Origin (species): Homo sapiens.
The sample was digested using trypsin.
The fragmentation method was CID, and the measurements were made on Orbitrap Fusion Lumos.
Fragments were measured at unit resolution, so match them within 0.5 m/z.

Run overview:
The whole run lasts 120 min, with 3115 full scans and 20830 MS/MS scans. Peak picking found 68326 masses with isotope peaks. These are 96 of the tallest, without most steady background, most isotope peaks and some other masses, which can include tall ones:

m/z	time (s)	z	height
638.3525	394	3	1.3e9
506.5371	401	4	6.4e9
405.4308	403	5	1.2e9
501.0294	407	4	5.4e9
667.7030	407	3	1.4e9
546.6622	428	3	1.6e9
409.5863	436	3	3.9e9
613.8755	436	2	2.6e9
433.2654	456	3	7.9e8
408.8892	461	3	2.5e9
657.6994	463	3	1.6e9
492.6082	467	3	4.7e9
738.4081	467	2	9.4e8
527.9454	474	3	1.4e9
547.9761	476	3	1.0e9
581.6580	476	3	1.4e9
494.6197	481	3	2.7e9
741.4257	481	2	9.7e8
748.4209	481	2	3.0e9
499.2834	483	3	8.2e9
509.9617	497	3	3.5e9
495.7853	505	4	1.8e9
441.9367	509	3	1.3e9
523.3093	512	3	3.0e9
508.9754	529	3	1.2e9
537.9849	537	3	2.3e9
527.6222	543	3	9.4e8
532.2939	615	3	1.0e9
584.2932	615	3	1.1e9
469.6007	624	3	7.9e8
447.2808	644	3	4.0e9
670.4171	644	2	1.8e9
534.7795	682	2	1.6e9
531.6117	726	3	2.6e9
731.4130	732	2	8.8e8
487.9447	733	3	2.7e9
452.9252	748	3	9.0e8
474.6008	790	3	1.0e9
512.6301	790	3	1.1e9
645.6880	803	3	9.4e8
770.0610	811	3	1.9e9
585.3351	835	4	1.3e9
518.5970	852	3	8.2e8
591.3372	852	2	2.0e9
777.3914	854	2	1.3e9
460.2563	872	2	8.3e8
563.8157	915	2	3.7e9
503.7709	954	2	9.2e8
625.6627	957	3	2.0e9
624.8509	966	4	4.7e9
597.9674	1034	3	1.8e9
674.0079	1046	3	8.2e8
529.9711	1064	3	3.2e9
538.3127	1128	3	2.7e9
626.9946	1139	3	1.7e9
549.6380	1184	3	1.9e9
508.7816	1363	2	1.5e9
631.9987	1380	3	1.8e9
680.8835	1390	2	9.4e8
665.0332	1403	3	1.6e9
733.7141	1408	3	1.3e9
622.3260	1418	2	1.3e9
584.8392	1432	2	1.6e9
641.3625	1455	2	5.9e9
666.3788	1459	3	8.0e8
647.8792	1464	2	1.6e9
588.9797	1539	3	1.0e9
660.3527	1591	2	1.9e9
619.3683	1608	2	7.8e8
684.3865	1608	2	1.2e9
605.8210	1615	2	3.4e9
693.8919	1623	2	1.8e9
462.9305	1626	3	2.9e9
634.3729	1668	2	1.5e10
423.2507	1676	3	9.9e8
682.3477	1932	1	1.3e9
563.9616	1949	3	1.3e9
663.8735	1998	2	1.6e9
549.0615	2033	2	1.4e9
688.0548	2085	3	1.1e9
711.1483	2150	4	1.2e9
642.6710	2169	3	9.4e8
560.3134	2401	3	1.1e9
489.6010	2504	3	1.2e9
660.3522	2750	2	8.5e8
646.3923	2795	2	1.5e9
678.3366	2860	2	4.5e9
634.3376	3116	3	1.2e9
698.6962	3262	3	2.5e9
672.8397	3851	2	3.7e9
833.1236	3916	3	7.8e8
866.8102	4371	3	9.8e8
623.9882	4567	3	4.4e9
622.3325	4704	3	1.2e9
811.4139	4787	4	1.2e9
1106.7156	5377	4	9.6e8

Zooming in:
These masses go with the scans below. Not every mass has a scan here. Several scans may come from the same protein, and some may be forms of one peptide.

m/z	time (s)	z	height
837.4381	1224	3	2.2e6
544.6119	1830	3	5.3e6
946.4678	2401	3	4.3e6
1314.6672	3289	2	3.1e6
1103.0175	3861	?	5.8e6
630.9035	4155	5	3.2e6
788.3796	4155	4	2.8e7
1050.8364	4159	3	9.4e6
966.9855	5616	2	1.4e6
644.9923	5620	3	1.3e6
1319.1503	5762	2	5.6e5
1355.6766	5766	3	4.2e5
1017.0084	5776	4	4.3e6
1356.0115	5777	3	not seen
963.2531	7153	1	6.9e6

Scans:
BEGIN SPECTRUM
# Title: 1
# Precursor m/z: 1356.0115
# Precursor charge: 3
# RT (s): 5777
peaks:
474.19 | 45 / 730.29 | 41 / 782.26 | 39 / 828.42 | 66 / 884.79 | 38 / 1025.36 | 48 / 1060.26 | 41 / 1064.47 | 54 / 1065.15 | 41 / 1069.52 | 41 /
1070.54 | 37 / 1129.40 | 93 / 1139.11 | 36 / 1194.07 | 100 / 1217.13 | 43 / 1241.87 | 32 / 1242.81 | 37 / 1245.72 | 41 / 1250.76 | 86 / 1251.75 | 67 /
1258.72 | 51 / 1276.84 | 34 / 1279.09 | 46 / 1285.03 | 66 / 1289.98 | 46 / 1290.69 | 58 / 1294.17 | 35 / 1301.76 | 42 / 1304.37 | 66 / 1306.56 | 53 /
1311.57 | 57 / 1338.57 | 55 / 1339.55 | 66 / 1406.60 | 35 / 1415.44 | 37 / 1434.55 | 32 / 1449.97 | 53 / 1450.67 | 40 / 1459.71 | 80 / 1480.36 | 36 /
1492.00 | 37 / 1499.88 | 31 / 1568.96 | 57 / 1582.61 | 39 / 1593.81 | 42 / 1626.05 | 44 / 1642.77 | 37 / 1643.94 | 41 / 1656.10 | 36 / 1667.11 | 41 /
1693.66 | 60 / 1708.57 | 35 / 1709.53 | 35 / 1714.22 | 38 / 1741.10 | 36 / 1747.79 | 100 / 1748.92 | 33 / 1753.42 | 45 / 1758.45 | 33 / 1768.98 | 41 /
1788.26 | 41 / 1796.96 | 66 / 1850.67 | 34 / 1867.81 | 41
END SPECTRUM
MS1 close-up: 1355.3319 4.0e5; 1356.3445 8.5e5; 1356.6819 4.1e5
Marked peaks: 782.26 y5 | 1069.52 y8 +GTE | 474.19 b2 +(+229.16)-ED | 1459.71 b9 | 1656.10 b11 +PV | 1768.98 b12 +I | 1064.47 b15^2 +TEE | 1129.40 b16^2 +E | 1194.07 b17^2 +E | 1250.76 b18^2 +N | 1415.44 b21^2 +ESL | 1642.77 b25^2 | 1449.97 b22-98^2 | 1667.11 b26-98^2 | 1241.87 b7 or b18-18^2
Leading candidate: (+229.16)-EDK(+229.16)PLSLSMPVITEEEENESLS(+79.97)GTEFTASK(+229.16) selected as M+1, probability 0.25 / (+229.16)-EDK(+229.16)PLSLSMPVITEEEENES(+79.97)LSGTEFTASK(+229.16) selected as M+1, probability 0.25 / (+229.16)-EDK(+229.16)PLSLSMPVITEEEEN(+0.98)ESLS(+79.97)GTEFTASK(+229.16), probability 0.15 / something else, probability 0.35

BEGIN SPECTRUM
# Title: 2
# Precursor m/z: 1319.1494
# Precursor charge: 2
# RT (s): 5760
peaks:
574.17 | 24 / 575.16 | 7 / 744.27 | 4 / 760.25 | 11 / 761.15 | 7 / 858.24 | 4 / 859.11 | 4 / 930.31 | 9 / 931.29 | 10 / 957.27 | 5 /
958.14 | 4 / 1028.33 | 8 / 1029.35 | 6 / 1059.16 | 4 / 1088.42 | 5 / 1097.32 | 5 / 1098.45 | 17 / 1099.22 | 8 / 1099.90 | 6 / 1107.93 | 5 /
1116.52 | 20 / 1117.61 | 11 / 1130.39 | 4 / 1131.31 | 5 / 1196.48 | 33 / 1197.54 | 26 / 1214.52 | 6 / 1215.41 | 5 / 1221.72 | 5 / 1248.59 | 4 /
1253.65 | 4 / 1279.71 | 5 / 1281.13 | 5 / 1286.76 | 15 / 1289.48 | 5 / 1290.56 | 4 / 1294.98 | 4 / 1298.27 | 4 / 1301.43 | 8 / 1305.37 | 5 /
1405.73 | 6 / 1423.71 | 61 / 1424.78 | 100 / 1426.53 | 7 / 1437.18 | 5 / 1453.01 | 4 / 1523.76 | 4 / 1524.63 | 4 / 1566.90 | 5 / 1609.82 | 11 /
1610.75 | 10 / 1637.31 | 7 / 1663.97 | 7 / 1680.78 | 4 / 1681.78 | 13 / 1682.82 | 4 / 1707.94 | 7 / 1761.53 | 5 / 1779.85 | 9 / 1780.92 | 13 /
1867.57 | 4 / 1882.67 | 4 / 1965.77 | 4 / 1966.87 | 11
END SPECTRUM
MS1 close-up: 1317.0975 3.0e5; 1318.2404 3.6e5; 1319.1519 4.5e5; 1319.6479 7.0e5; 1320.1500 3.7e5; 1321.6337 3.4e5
Marked peaks: 574.17 y5 | 744.27 y7 +AV | 1130.39 y10 +AEW | 1423.71 y13 +PPV | 1680.78 y16 +ASV | 1779.85 y17 +V | 858.24 b5 | 957.27 b6 +V | 1028.33 b7 +A | 1214.52 b9 +SV | 1405.73 y13-18 | 760.25 b5-98 | 1097.32 b8-18 | 1098.45 b8-17 | 1116.52 b9-98 | 1196.48 b9-18 | 1965.77 b17-98 | 930.31 y8 or b7-98 | 1609.82 y15 or b14-98 | 575.16 y5 M+1 | 761.15 b5-98 M+1 | 958.14 b6 M+1 | 1029.35 b7 M+1 | 1117.61 b9-98 M+1 | 1215.41 b9 M+1
Leading candidate: (+229.16)-AQS(+79.97)FDVASVPPVAEWAVPQSSR, probability 0.90

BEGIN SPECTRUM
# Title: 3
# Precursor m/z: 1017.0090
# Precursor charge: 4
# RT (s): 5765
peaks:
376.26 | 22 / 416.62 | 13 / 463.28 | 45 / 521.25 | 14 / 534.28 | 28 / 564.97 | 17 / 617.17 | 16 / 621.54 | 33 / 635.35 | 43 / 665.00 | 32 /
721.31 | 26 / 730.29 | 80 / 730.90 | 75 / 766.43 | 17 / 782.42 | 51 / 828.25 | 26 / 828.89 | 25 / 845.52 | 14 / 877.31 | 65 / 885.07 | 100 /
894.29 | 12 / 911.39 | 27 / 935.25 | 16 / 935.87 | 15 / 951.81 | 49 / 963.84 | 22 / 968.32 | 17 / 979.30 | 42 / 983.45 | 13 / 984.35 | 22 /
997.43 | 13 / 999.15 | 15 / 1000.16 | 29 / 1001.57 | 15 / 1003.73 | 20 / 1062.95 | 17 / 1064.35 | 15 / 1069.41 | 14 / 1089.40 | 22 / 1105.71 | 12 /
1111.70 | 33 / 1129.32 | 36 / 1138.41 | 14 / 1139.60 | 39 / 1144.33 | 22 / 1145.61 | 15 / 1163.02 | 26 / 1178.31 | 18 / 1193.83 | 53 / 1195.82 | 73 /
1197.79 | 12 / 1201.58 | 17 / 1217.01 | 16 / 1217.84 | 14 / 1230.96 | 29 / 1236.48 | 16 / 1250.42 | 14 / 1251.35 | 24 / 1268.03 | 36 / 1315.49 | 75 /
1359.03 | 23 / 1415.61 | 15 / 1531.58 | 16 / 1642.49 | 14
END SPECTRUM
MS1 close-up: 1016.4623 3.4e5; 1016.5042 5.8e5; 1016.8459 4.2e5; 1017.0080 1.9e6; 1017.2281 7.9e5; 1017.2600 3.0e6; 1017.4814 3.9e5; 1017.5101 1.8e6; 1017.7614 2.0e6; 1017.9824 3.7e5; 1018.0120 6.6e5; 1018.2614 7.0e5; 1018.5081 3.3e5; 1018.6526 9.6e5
Marked peaks: 376.26 y1 +K(+229.16) | 463.28 y2 +S | 534.28 y3 +A | 635.35 y4 +T | 782.42 y5 +F | 911.39 y6 +E | 1069.41 y8 +GT | 1236.48 y9 +S(+79.97) | 521.25 b5^2 | 564.97 b6^2 +S | 621.54 b7^2 +L | 665.00 b8^2 +S | 730.29 b9^2 +M | 885.07 b12^2 +PVI | 1000.16 b14^2 +TE | 1129.32 b16^2 +EE | 1193.83 b17^2 +E | 1315.49 b19^2 +NE | 1359.03 b20^2 +S | 1415.61 b21^2 +L | 1642.49 b25^2 | 1089.40 y17-18^2
Leading candidate: (+229.16)-EDK(+229.16)PLSLSMPVITEEEENESLS(+79.97)GTEFTASK(+229.16), probability 0.70 / (+229.16)-EDK(+229.16)PLSLSMPVITEEEENES(+79.97)LSGTEFTASK(+229.16), probability 0.20 / (+229.16)-EDK(+229.16)PLSLSMPVITEEEENESLSGT(+79.97)EFTASK(+229.16), probability 0.05

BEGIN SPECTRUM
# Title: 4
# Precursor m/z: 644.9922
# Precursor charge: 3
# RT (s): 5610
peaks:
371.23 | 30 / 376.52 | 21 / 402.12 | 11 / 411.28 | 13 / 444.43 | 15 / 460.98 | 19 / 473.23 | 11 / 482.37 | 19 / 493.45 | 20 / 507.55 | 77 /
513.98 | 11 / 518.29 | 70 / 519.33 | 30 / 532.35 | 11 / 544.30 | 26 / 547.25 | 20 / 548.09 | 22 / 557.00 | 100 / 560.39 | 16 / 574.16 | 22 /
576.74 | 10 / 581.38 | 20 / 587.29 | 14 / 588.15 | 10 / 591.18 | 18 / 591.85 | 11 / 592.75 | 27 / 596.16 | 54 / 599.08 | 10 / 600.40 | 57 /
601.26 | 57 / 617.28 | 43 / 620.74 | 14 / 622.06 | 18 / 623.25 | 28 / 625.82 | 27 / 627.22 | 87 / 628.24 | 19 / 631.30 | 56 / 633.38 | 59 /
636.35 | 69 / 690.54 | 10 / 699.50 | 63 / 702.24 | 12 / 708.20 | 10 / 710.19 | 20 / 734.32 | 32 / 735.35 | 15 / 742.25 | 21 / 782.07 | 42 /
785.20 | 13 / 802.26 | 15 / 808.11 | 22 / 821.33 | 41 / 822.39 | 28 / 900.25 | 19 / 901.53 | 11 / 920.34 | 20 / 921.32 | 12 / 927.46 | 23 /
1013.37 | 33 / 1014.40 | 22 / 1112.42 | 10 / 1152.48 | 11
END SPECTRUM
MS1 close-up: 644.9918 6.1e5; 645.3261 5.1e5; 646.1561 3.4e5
Marked peaks: 371.23 y3 +PVR | 518.29 y4 +F | 734.32 y6 +SE | 821.33 y7 +S | 411.28 y7^2 | 920.34 y8 +V | 460.98 y8^2 | 1013.37 b7 | 1112.42 b8 +V | 557.00 b8^2 | 600.40 b9^2 +S | 708.20 b11^2 +SE | 782.07 b12^2 +F | 699.50 b11-18^2 | 507.55 b7^2 or b8-98^2 | 519.33 y4 M+1 | 735.35 y6 M+1 | 822.39 y7 M+1 | 921.32 y8 M+1 | 1014.40 b7 M+1
Leading candidate: (+229.16)-LAGDS(+79.97)FIVSSEFPVR, probability 0.99

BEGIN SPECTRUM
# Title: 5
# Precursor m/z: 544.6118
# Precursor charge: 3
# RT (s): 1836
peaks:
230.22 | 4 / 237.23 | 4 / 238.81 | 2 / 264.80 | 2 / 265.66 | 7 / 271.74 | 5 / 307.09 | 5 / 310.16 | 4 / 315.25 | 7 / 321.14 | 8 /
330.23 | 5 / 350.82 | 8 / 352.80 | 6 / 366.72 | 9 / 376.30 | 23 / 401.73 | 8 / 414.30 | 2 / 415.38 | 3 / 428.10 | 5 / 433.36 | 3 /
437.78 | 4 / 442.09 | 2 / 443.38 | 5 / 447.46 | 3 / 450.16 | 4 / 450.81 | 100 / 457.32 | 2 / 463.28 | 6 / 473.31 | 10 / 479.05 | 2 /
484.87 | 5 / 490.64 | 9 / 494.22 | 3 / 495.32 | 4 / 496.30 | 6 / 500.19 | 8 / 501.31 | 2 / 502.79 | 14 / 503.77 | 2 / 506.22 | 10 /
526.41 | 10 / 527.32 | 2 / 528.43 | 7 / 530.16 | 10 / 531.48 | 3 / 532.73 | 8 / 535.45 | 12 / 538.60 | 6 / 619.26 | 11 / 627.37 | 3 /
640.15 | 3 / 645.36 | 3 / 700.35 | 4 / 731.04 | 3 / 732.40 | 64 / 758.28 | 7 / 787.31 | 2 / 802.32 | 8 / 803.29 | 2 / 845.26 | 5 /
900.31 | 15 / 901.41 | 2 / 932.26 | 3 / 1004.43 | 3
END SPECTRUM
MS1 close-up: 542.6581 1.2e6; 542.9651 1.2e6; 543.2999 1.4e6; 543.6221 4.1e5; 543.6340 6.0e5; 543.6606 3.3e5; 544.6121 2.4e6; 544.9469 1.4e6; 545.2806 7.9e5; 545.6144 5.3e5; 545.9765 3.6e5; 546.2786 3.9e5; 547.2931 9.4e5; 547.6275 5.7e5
Marked peaks: 376.30 y1 +K(+229.16) | 473.31 y2 +P | 321.14 y3^2 +S(+79.97) | 900.31 y5 +PY | 450.81 y5^2 | 619.26 b3 +(+229.16)-TQC(+57.02) | 732.40 b4 +I | 366.72 b4^2 | 271.74 y3-98^2 | 401.73 y5-98^2 | 901.41 y5 M+1
Leading candidate: (+229.16)-TQC(+57.02)IPYS(+79.97)PK(+229.16), probability 0.99

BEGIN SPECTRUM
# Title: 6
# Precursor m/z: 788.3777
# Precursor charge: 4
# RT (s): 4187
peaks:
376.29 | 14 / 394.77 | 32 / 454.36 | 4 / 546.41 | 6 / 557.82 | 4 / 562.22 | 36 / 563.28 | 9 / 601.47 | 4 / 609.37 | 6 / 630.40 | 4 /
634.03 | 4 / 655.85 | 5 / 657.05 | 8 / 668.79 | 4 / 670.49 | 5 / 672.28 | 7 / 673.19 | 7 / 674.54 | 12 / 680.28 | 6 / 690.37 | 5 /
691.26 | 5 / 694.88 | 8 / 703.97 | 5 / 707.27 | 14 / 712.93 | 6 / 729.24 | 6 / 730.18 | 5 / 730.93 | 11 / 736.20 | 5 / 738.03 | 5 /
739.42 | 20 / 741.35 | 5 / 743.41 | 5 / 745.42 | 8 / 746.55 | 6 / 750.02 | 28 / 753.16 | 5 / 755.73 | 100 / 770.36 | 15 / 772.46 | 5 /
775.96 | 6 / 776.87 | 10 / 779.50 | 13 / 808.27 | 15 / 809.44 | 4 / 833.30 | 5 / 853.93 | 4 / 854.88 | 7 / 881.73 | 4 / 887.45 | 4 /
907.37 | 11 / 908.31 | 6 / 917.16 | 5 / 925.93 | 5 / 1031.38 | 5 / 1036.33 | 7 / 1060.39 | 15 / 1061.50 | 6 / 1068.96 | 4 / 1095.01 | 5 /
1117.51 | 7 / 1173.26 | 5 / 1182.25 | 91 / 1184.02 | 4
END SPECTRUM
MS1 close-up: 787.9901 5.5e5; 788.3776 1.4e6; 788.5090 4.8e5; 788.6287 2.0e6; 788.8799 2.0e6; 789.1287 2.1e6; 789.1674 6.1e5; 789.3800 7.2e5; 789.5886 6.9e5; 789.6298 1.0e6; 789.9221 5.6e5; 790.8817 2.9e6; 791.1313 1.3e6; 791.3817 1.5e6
Marked peaks: 376.29 y1 +K(+229.16) | 562.22 y2 +W | 691.26 y3 +E | 394.77 y4^2 +P | 1031.38 y6 +NE | 694.88 y7^2 +K(+229.16) | 609.37 b3 +(+229.16)-TMF | 680.28 b4 +A | 808.27 b5 +Q | 907.37 b6 +V | 1036.33 b7 +E | 881.73 b13^2 | 1060.39 b14^2 +K(+229.16) | 1117.51 b15^2 +N | 1182.25 b16^2 +E | 770.36 y4-18 | 563.28 y2 M+1 | 809.44 b5 M+1 | 908.31 b6 M+1
Leading candidate: (+229.16)-TMFAQVES(+79.97)DDEEAK(+229.16)NEPEWK(+229.16), probability 0.99

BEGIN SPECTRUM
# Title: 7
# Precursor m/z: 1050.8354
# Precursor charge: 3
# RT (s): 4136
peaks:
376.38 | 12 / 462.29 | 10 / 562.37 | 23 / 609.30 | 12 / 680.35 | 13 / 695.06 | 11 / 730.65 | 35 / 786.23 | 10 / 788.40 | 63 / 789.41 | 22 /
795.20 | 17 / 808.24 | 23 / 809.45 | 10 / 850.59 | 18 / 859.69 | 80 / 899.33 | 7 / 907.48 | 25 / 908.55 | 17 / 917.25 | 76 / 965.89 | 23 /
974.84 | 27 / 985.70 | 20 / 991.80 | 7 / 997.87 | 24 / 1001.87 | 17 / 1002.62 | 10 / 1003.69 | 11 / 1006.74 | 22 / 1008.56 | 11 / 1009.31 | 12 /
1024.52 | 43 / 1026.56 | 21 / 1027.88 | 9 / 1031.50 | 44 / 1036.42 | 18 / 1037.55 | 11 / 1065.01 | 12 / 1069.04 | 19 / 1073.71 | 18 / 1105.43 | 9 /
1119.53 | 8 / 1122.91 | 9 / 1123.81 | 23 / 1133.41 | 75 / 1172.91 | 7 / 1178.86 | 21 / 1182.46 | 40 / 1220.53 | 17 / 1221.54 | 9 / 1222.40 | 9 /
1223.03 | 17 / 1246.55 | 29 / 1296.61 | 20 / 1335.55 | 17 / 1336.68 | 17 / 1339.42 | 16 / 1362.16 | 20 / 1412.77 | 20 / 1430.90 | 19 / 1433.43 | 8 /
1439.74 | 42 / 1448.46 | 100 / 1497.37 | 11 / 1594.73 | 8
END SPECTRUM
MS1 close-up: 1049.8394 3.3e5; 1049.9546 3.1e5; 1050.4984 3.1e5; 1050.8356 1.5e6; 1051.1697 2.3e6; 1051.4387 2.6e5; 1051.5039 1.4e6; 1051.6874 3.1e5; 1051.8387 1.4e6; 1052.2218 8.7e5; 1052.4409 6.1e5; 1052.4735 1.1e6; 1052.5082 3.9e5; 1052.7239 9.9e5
The same neutral mass as scan 6, in a different charge state. Recurring here: that scan's b5, b6, b7, b16^2, y1, y2, y6 and y7^2.
Marked peaks: 376.38 y1 +K(+229.16) | 562.37 y2 +W | 788.40 y4 +PE | 1031.50 y6 +NE | 695.06 y7^2 +K(+229.16) | 730.65 y8^2 +A | 795.20 y9^2 +E | 859.69 y10^2 +E | 917.25 y11^2 +D | 974.84 y12^2 +D | 462.29 b2 +(+229.16)-TM | 609.30 b3 +F | 680.35 b4 +A | 808.24 b5 +Q | 907.48 b6 +V | 1036.42 b7 +E | 1433.43 b10 +S(+79.97)DD | 1182.46 b16^2 | 899.33 y5-18 | 850.59 y10-18^2 | 1073.71 y14-98^2 | 1105.43 b8-98 | 1220.53 b9-98 | 1335.55 b10-98 | 1133.41 b16-98^2 | 1172.91 b16-18^2 | 1246.55 b18-98^2 | 1339.42 b19-98^2 | 1122.91 y14^2 or y15-98^2 | 789.41 y4 M+1 | 908.55 b6 M+1 | 1037.55 b7 M+1 | 1221.54 b9-98 M+1 | 1336.68 b10-98 M+1
Leading candidate: (+229.16)-TMFAQVES(+79.97)DDEEAK(+229.16)NEPEWK(+229.16), probability 0.99

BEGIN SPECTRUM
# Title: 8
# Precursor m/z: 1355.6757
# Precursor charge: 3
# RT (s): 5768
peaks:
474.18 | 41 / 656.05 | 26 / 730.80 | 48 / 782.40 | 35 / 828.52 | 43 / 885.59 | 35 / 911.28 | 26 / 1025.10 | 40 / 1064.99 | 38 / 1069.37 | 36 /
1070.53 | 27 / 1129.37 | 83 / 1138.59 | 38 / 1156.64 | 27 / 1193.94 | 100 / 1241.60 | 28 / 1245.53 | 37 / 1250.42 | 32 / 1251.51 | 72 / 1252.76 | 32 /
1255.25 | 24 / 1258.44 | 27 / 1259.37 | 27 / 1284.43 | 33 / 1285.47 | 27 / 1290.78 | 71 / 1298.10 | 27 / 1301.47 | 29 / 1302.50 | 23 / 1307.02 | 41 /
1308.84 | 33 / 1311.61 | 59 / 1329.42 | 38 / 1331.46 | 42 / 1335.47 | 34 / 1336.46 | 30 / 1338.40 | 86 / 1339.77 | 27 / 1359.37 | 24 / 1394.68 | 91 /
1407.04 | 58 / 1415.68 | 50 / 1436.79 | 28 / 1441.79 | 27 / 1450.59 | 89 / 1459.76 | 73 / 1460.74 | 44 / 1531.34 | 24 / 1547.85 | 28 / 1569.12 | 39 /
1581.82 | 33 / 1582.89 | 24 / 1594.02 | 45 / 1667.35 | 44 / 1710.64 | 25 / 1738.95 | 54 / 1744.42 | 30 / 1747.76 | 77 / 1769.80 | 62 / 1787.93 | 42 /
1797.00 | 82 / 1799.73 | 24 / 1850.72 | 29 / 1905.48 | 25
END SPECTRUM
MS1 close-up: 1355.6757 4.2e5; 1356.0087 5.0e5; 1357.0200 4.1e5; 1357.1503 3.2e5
Marked peaks: 782.40 y5 | 911.28 y6 +E | 1069.37 y8 +GT | 1156.64 y9 +S | 1436.79 y11 +S(+79.97)L | 1255.25 y20^2 | 474.18 b2 +(+229.16)-ED | 1459.76 b9 | 828.52 b11^2 +PV | 1064.99 b15^2 | 1129.37 b16^2 +E | 1193.94 b17^2 +E | 1250.42 b18^2 +N | 1547.85 y12-18 | 1581.82 y13-98 | 1710.64 y14-98 | 656.05 b8-18^2 | 1441.79 b9-18 | 1241.60 b7 or b18-18^2 | 1070.53 y8 M+1 | 1460.74 b9 M+1 | 1582.89 y13-98 M+1
Leading candidate: (+229.16)-EDK(+229.16)PLSLSMPVITEEEENES(+79.97)LSGTEFTASK(+229.16), probability 0.40 / (+229.16)-EDK(+229.16)PLSLSMPVITEEEENESLS(+79.97)GTEFTASK(+229.16), probability 0.40 / (+229.16)-EDK(+229.16)PLSLSMPVIT(+79.97)EEEENESLSGTEFTASK(+229.16), probability 0.05 / (+229.16)-EDK(+229.16)PLSLSMPVITEEEENESLSGT(+79.97)EFTASK(+229.16), probability 0.05

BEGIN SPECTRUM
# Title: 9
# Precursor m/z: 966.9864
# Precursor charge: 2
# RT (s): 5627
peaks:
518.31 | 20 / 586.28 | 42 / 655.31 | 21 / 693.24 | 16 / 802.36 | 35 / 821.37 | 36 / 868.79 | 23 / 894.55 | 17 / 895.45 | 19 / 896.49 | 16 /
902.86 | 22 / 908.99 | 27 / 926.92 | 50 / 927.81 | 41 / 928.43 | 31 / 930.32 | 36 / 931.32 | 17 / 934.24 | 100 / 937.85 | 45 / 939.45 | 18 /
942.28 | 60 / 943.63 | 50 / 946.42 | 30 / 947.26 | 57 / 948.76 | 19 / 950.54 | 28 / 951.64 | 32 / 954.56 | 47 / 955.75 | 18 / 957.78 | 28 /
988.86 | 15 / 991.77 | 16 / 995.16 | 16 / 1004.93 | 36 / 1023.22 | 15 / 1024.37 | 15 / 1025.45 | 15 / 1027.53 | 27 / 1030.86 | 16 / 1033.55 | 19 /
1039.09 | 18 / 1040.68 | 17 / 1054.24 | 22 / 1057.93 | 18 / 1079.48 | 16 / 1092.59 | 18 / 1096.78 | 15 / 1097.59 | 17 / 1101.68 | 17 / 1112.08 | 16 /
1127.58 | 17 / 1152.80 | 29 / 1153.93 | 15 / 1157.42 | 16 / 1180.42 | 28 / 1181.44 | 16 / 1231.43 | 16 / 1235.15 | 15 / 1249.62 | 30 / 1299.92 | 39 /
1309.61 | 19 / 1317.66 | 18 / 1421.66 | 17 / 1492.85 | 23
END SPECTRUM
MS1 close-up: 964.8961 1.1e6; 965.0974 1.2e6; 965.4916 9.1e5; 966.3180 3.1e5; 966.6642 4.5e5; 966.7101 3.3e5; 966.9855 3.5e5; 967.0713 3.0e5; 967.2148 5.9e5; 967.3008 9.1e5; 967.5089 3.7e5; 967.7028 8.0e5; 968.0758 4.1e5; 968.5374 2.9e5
Marked peaks: 518.31 y4 | 821.37 y7 +SSE | 1033.55 y9 +IV | 1180.42 y10 +F | 586.28 b4 | 1249.62 y11-98 | 1421.66 y13-98 | 655.31 b5-98 | 802.36 b6-98 | 1101.68 b9-98 | 1317.66 b11-98 | 957.78 precursor-18^2
Leading candidate: (+229.16)-LAGDS(+79.97)FIVSSEFPVR, probability 0.99

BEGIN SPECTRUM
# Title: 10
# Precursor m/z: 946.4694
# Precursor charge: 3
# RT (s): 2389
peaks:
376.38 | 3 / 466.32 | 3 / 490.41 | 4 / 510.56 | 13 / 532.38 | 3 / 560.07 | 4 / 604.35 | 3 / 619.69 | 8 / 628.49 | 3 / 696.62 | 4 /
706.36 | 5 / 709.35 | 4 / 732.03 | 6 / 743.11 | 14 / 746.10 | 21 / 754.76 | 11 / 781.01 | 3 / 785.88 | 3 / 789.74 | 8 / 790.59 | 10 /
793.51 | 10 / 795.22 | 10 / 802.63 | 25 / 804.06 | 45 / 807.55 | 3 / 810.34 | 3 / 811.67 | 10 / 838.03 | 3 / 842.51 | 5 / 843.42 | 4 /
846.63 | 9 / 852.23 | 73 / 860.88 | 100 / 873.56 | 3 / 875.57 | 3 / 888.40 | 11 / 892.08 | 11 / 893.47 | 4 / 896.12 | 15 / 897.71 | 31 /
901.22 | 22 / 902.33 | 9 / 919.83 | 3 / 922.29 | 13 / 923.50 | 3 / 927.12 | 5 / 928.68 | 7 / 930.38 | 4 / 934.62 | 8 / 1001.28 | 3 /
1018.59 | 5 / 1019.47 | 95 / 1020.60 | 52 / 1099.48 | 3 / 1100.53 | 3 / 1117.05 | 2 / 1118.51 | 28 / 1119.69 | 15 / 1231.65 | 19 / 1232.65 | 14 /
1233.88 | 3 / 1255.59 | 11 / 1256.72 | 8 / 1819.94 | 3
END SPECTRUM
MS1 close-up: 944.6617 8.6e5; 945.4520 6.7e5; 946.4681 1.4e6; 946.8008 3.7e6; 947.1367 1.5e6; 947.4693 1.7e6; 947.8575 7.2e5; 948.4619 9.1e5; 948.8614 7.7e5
Marked peaks: 376.38 y1 +K(+229.16) | 490.41 y2 +N | 706.36 y4 +SE | 793.51 y5 +S | 1019.47 y7 +PE | 510.56 y7^2 | 1118.51 y8 +V | 743.11 y12^2 | 709.35 b4 | 810.34 b5 +T | 897.71 b6 +S | 1099.48 b8 +TT | 804.06 b13^2 | 1100.53 y8-18 | 1255.59 b10-98 | 628.49 b10-98^2 | 746.10 b12-17^2 | 811.67 b14-98^2 | 754.76 b13-98^2 or b12^2 | 795.22 b13-18^2 or b13-17^2 | 860.88 b14^2 or b15-98^2 | 922.29 y6 or y16-98^2 | 1231.65 y9 or b21^2 | 1020.60 y7 M+1 | 1119.69 y8 M+1 | 1256.72 b10-98 M+1
Leading candidate: (+229.16)-NDHLTSTTSS(+79.97)PGVIVPESSENK(+229.16), probability 0.65 / (+229.16)-NDHLTSTTS(+79.97)SPGVIVPESSENK(+229.16), probability 0.20

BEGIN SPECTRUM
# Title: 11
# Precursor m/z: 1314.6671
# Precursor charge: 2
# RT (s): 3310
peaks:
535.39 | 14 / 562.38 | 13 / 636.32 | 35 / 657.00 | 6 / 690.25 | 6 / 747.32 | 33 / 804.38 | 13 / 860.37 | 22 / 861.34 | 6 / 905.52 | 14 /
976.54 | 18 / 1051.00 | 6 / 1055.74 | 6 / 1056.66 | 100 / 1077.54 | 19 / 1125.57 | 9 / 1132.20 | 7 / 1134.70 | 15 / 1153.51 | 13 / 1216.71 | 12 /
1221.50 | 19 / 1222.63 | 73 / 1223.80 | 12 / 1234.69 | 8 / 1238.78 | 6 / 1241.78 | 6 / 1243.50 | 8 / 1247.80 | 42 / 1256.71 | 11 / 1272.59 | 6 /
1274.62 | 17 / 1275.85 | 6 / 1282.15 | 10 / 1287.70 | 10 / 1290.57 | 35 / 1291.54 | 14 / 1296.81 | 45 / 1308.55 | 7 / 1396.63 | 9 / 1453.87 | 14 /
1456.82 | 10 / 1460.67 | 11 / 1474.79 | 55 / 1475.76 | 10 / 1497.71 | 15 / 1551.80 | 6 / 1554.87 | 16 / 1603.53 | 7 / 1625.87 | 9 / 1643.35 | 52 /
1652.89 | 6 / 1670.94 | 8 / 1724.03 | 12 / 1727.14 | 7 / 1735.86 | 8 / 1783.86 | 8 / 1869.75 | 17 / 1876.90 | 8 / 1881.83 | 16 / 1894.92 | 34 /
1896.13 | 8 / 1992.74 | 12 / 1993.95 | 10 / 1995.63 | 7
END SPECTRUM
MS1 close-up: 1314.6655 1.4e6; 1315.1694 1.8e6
Marked peaks: 562.38 y3 +GEK(+229.16) | 690.25 y4 +Q | 747.32 y5 +G | 860.37 y6 +L | 1056.66 y8 +PV | 1551.80 y13 | 1652.89 y14 +T | 1724.03 y15 +A | 1992.74 y18 +PAT | 535.39 b3 +(+229.16)-SAF | 636.32 b4 +T | 804.38 b6 +PA | 905.52 b7 +T | 976.54 b8 +A | 1077.54 b9 +T | 1134.70 b10 +G | 1221.50 b11 +S | 1308.55 b12 +S | 1881.83 b17 | 1125.57 y9-98 | 1222.63 y10-98 | 1396.63 y12-98 | 1453.87 y13-98 | 1554.87 y14-98 | 1625.87 y15-98 | 1727.14 y16-98 | 1894.92 y18-98 | 1290.57 b12-18 | 1474.79 b14-98 | 1670.94 b16-98 | 1783.86 b17-98 | 861.34 y6 M+1 | 1291.54 b12-18 M+1 | 1475.76 b14-98 M+1
Leading candidate: (+229.16)-SAFTPATATGSSPS(+79.97)PVLGQGEK(+229.16), probability 0.98

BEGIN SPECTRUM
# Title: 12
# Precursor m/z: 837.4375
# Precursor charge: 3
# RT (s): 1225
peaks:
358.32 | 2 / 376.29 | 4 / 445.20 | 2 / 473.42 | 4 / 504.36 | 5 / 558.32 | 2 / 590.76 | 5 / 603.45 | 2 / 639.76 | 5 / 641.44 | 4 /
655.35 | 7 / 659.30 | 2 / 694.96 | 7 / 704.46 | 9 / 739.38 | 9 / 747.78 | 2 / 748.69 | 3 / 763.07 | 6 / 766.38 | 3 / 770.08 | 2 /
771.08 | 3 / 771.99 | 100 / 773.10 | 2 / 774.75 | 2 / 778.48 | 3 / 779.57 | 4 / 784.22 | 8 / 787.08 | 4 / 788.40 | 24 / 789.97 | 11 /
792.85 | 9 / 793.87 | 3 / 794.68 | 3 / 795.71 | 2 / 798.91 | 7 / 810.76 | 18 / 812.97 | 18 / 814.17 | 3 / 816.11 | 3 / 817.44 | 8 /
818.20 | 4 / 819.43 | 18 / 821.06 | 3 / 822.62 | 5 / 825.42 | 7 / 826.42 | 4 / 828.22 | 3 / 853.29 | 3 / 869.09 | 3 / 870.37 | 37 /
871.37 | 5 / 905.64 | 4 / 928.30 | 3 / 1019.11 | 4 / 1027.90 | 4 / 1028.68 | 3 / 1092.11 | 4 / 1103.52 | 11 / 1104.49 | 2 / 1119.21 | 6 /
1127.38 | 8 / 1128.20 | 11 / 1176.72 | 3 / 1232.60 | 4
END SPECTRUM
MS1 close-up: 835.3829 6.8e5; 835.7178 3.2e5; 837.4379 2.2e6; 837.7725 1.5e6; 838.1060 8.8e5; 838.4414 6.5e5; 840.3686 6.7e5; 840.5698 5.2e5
Marked peaks: 376.29 y1 +K(+229.16) | 504.36 y2 +Q | 603.45 y3 +V | 1103.52 y8 | 1232.60 y9 +E | 694.96 y10^2 +R | 771.99 y12^2 +PG | 445.20 b2 +(+229.16)-QS | 558.32 b3 +L | 659.30 b4 +T | 704.46 b10^2 | 870.37 b6-98 | 590.76 b9-98^2 | 655.35 b10-98^2 | 905.64 b15-98^2 | 1019.11 b17-98^2 | 871.37 b6-98 M+1
Leading candidate: (+229.16)-QSLTQT(+79.97)PGREPSTSQVQK(+229.16), probability 0.75 / (+229.16)-QSLT(+79.97)QTPGREPSTSQVQK(+229.16), probability 0.20

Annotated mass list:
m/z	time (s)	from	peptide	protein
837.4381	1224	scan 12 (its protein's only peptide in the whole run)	(+229.16)-QSLTQT(+79.97)PGREPSTSQVQK(+229.16) (site uncertain)	ARHGAP19 (rests on one peptide)
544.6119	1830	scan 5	(+229.16)-TQC(+57.02)IPYS(+79.97)PK(+229.16)	TAF1D
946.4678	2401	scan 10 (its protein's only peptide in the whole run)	(+229.16)-NDHLTSTTSS(+79.97)PGVIVPESSENK(+229.16) (site uncertain)	GMNN (rests on one peptide)
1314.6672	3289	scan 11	(+229.16)-SAFTPATATGSSPS(+79.97)PVLGQGEK(+229.16)	ITSN1
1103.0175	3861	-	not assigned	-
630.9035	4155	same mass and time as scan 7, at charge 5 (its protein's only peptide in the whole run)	(+229.16)-TMFAQVES(+79.97)DDEEAK(+229.16)NEPEWK(+229.16)	WDR70 (rests on one peptide)
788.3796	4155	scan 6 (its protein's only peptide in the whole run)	(+229.16)-TMFAQVES(+79.97)DDEEAK(+229.16)NEPEWK(+229.16)	WDR70 (rests on one peptide)
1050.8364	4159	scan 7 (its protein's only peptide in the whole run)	(+229.16)-TMFAQVES(+79.97)DDEEAK(+229.16)NEPEWK(+229.16)	WDR70 (rests on one peptide)
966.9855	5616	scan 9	(+229.16)-LAGDS(+79.97)FIVSSEFPVR	TAF1D
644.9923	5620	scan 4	(+229.16)-LAGDS(+79.97)FIVSSEFPVR	TAF1D
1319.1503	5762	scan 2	(+229.16)-AQS(+79.97)FDVASVPPVAEWAVPQSSR	ITSN1
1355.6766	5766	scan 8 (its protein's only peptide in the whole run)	(+229.16)-EDK(+229.16)PLSLSMPVITEEEENES(+79.97)LSGTEFTASK(+229.16) (site uncertain)	SNAPC1 (rests on one peptide)
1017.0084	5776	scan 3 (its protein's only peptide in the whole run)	(+229.16)-EDK(+229.16)PLSLSMPVITEEEENESLS(+79.97)GTEFTASK(+229.16) (site uncertain)	SNAPC1 (rests on one peptide)
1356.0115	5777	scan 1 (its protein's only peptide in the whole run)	(+229.16)-EDK(+229.16)PLSLSMPVITEEEENESLS(+79.97)GTEFTASK(+229.16) selected as M+1 (only a guess)	SNAPC1, if the peptide is right (rests on one peptide)
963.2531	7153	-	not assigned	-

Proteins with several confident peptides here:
- Scans 2 and 11: 2 peptides of Intersectin-1 (ITSN1, Q15811). These scans cover residues 201-222 and 891-912 of its 1721 residues.
- Scans 4, 5 and 9: 2 peptides of TATA box-binding protein-associated factor RNA polymerase I subunit D (TAF1D, Q9H5J8). These scans cover residues 34-42 and 230-244 of its 278 residues.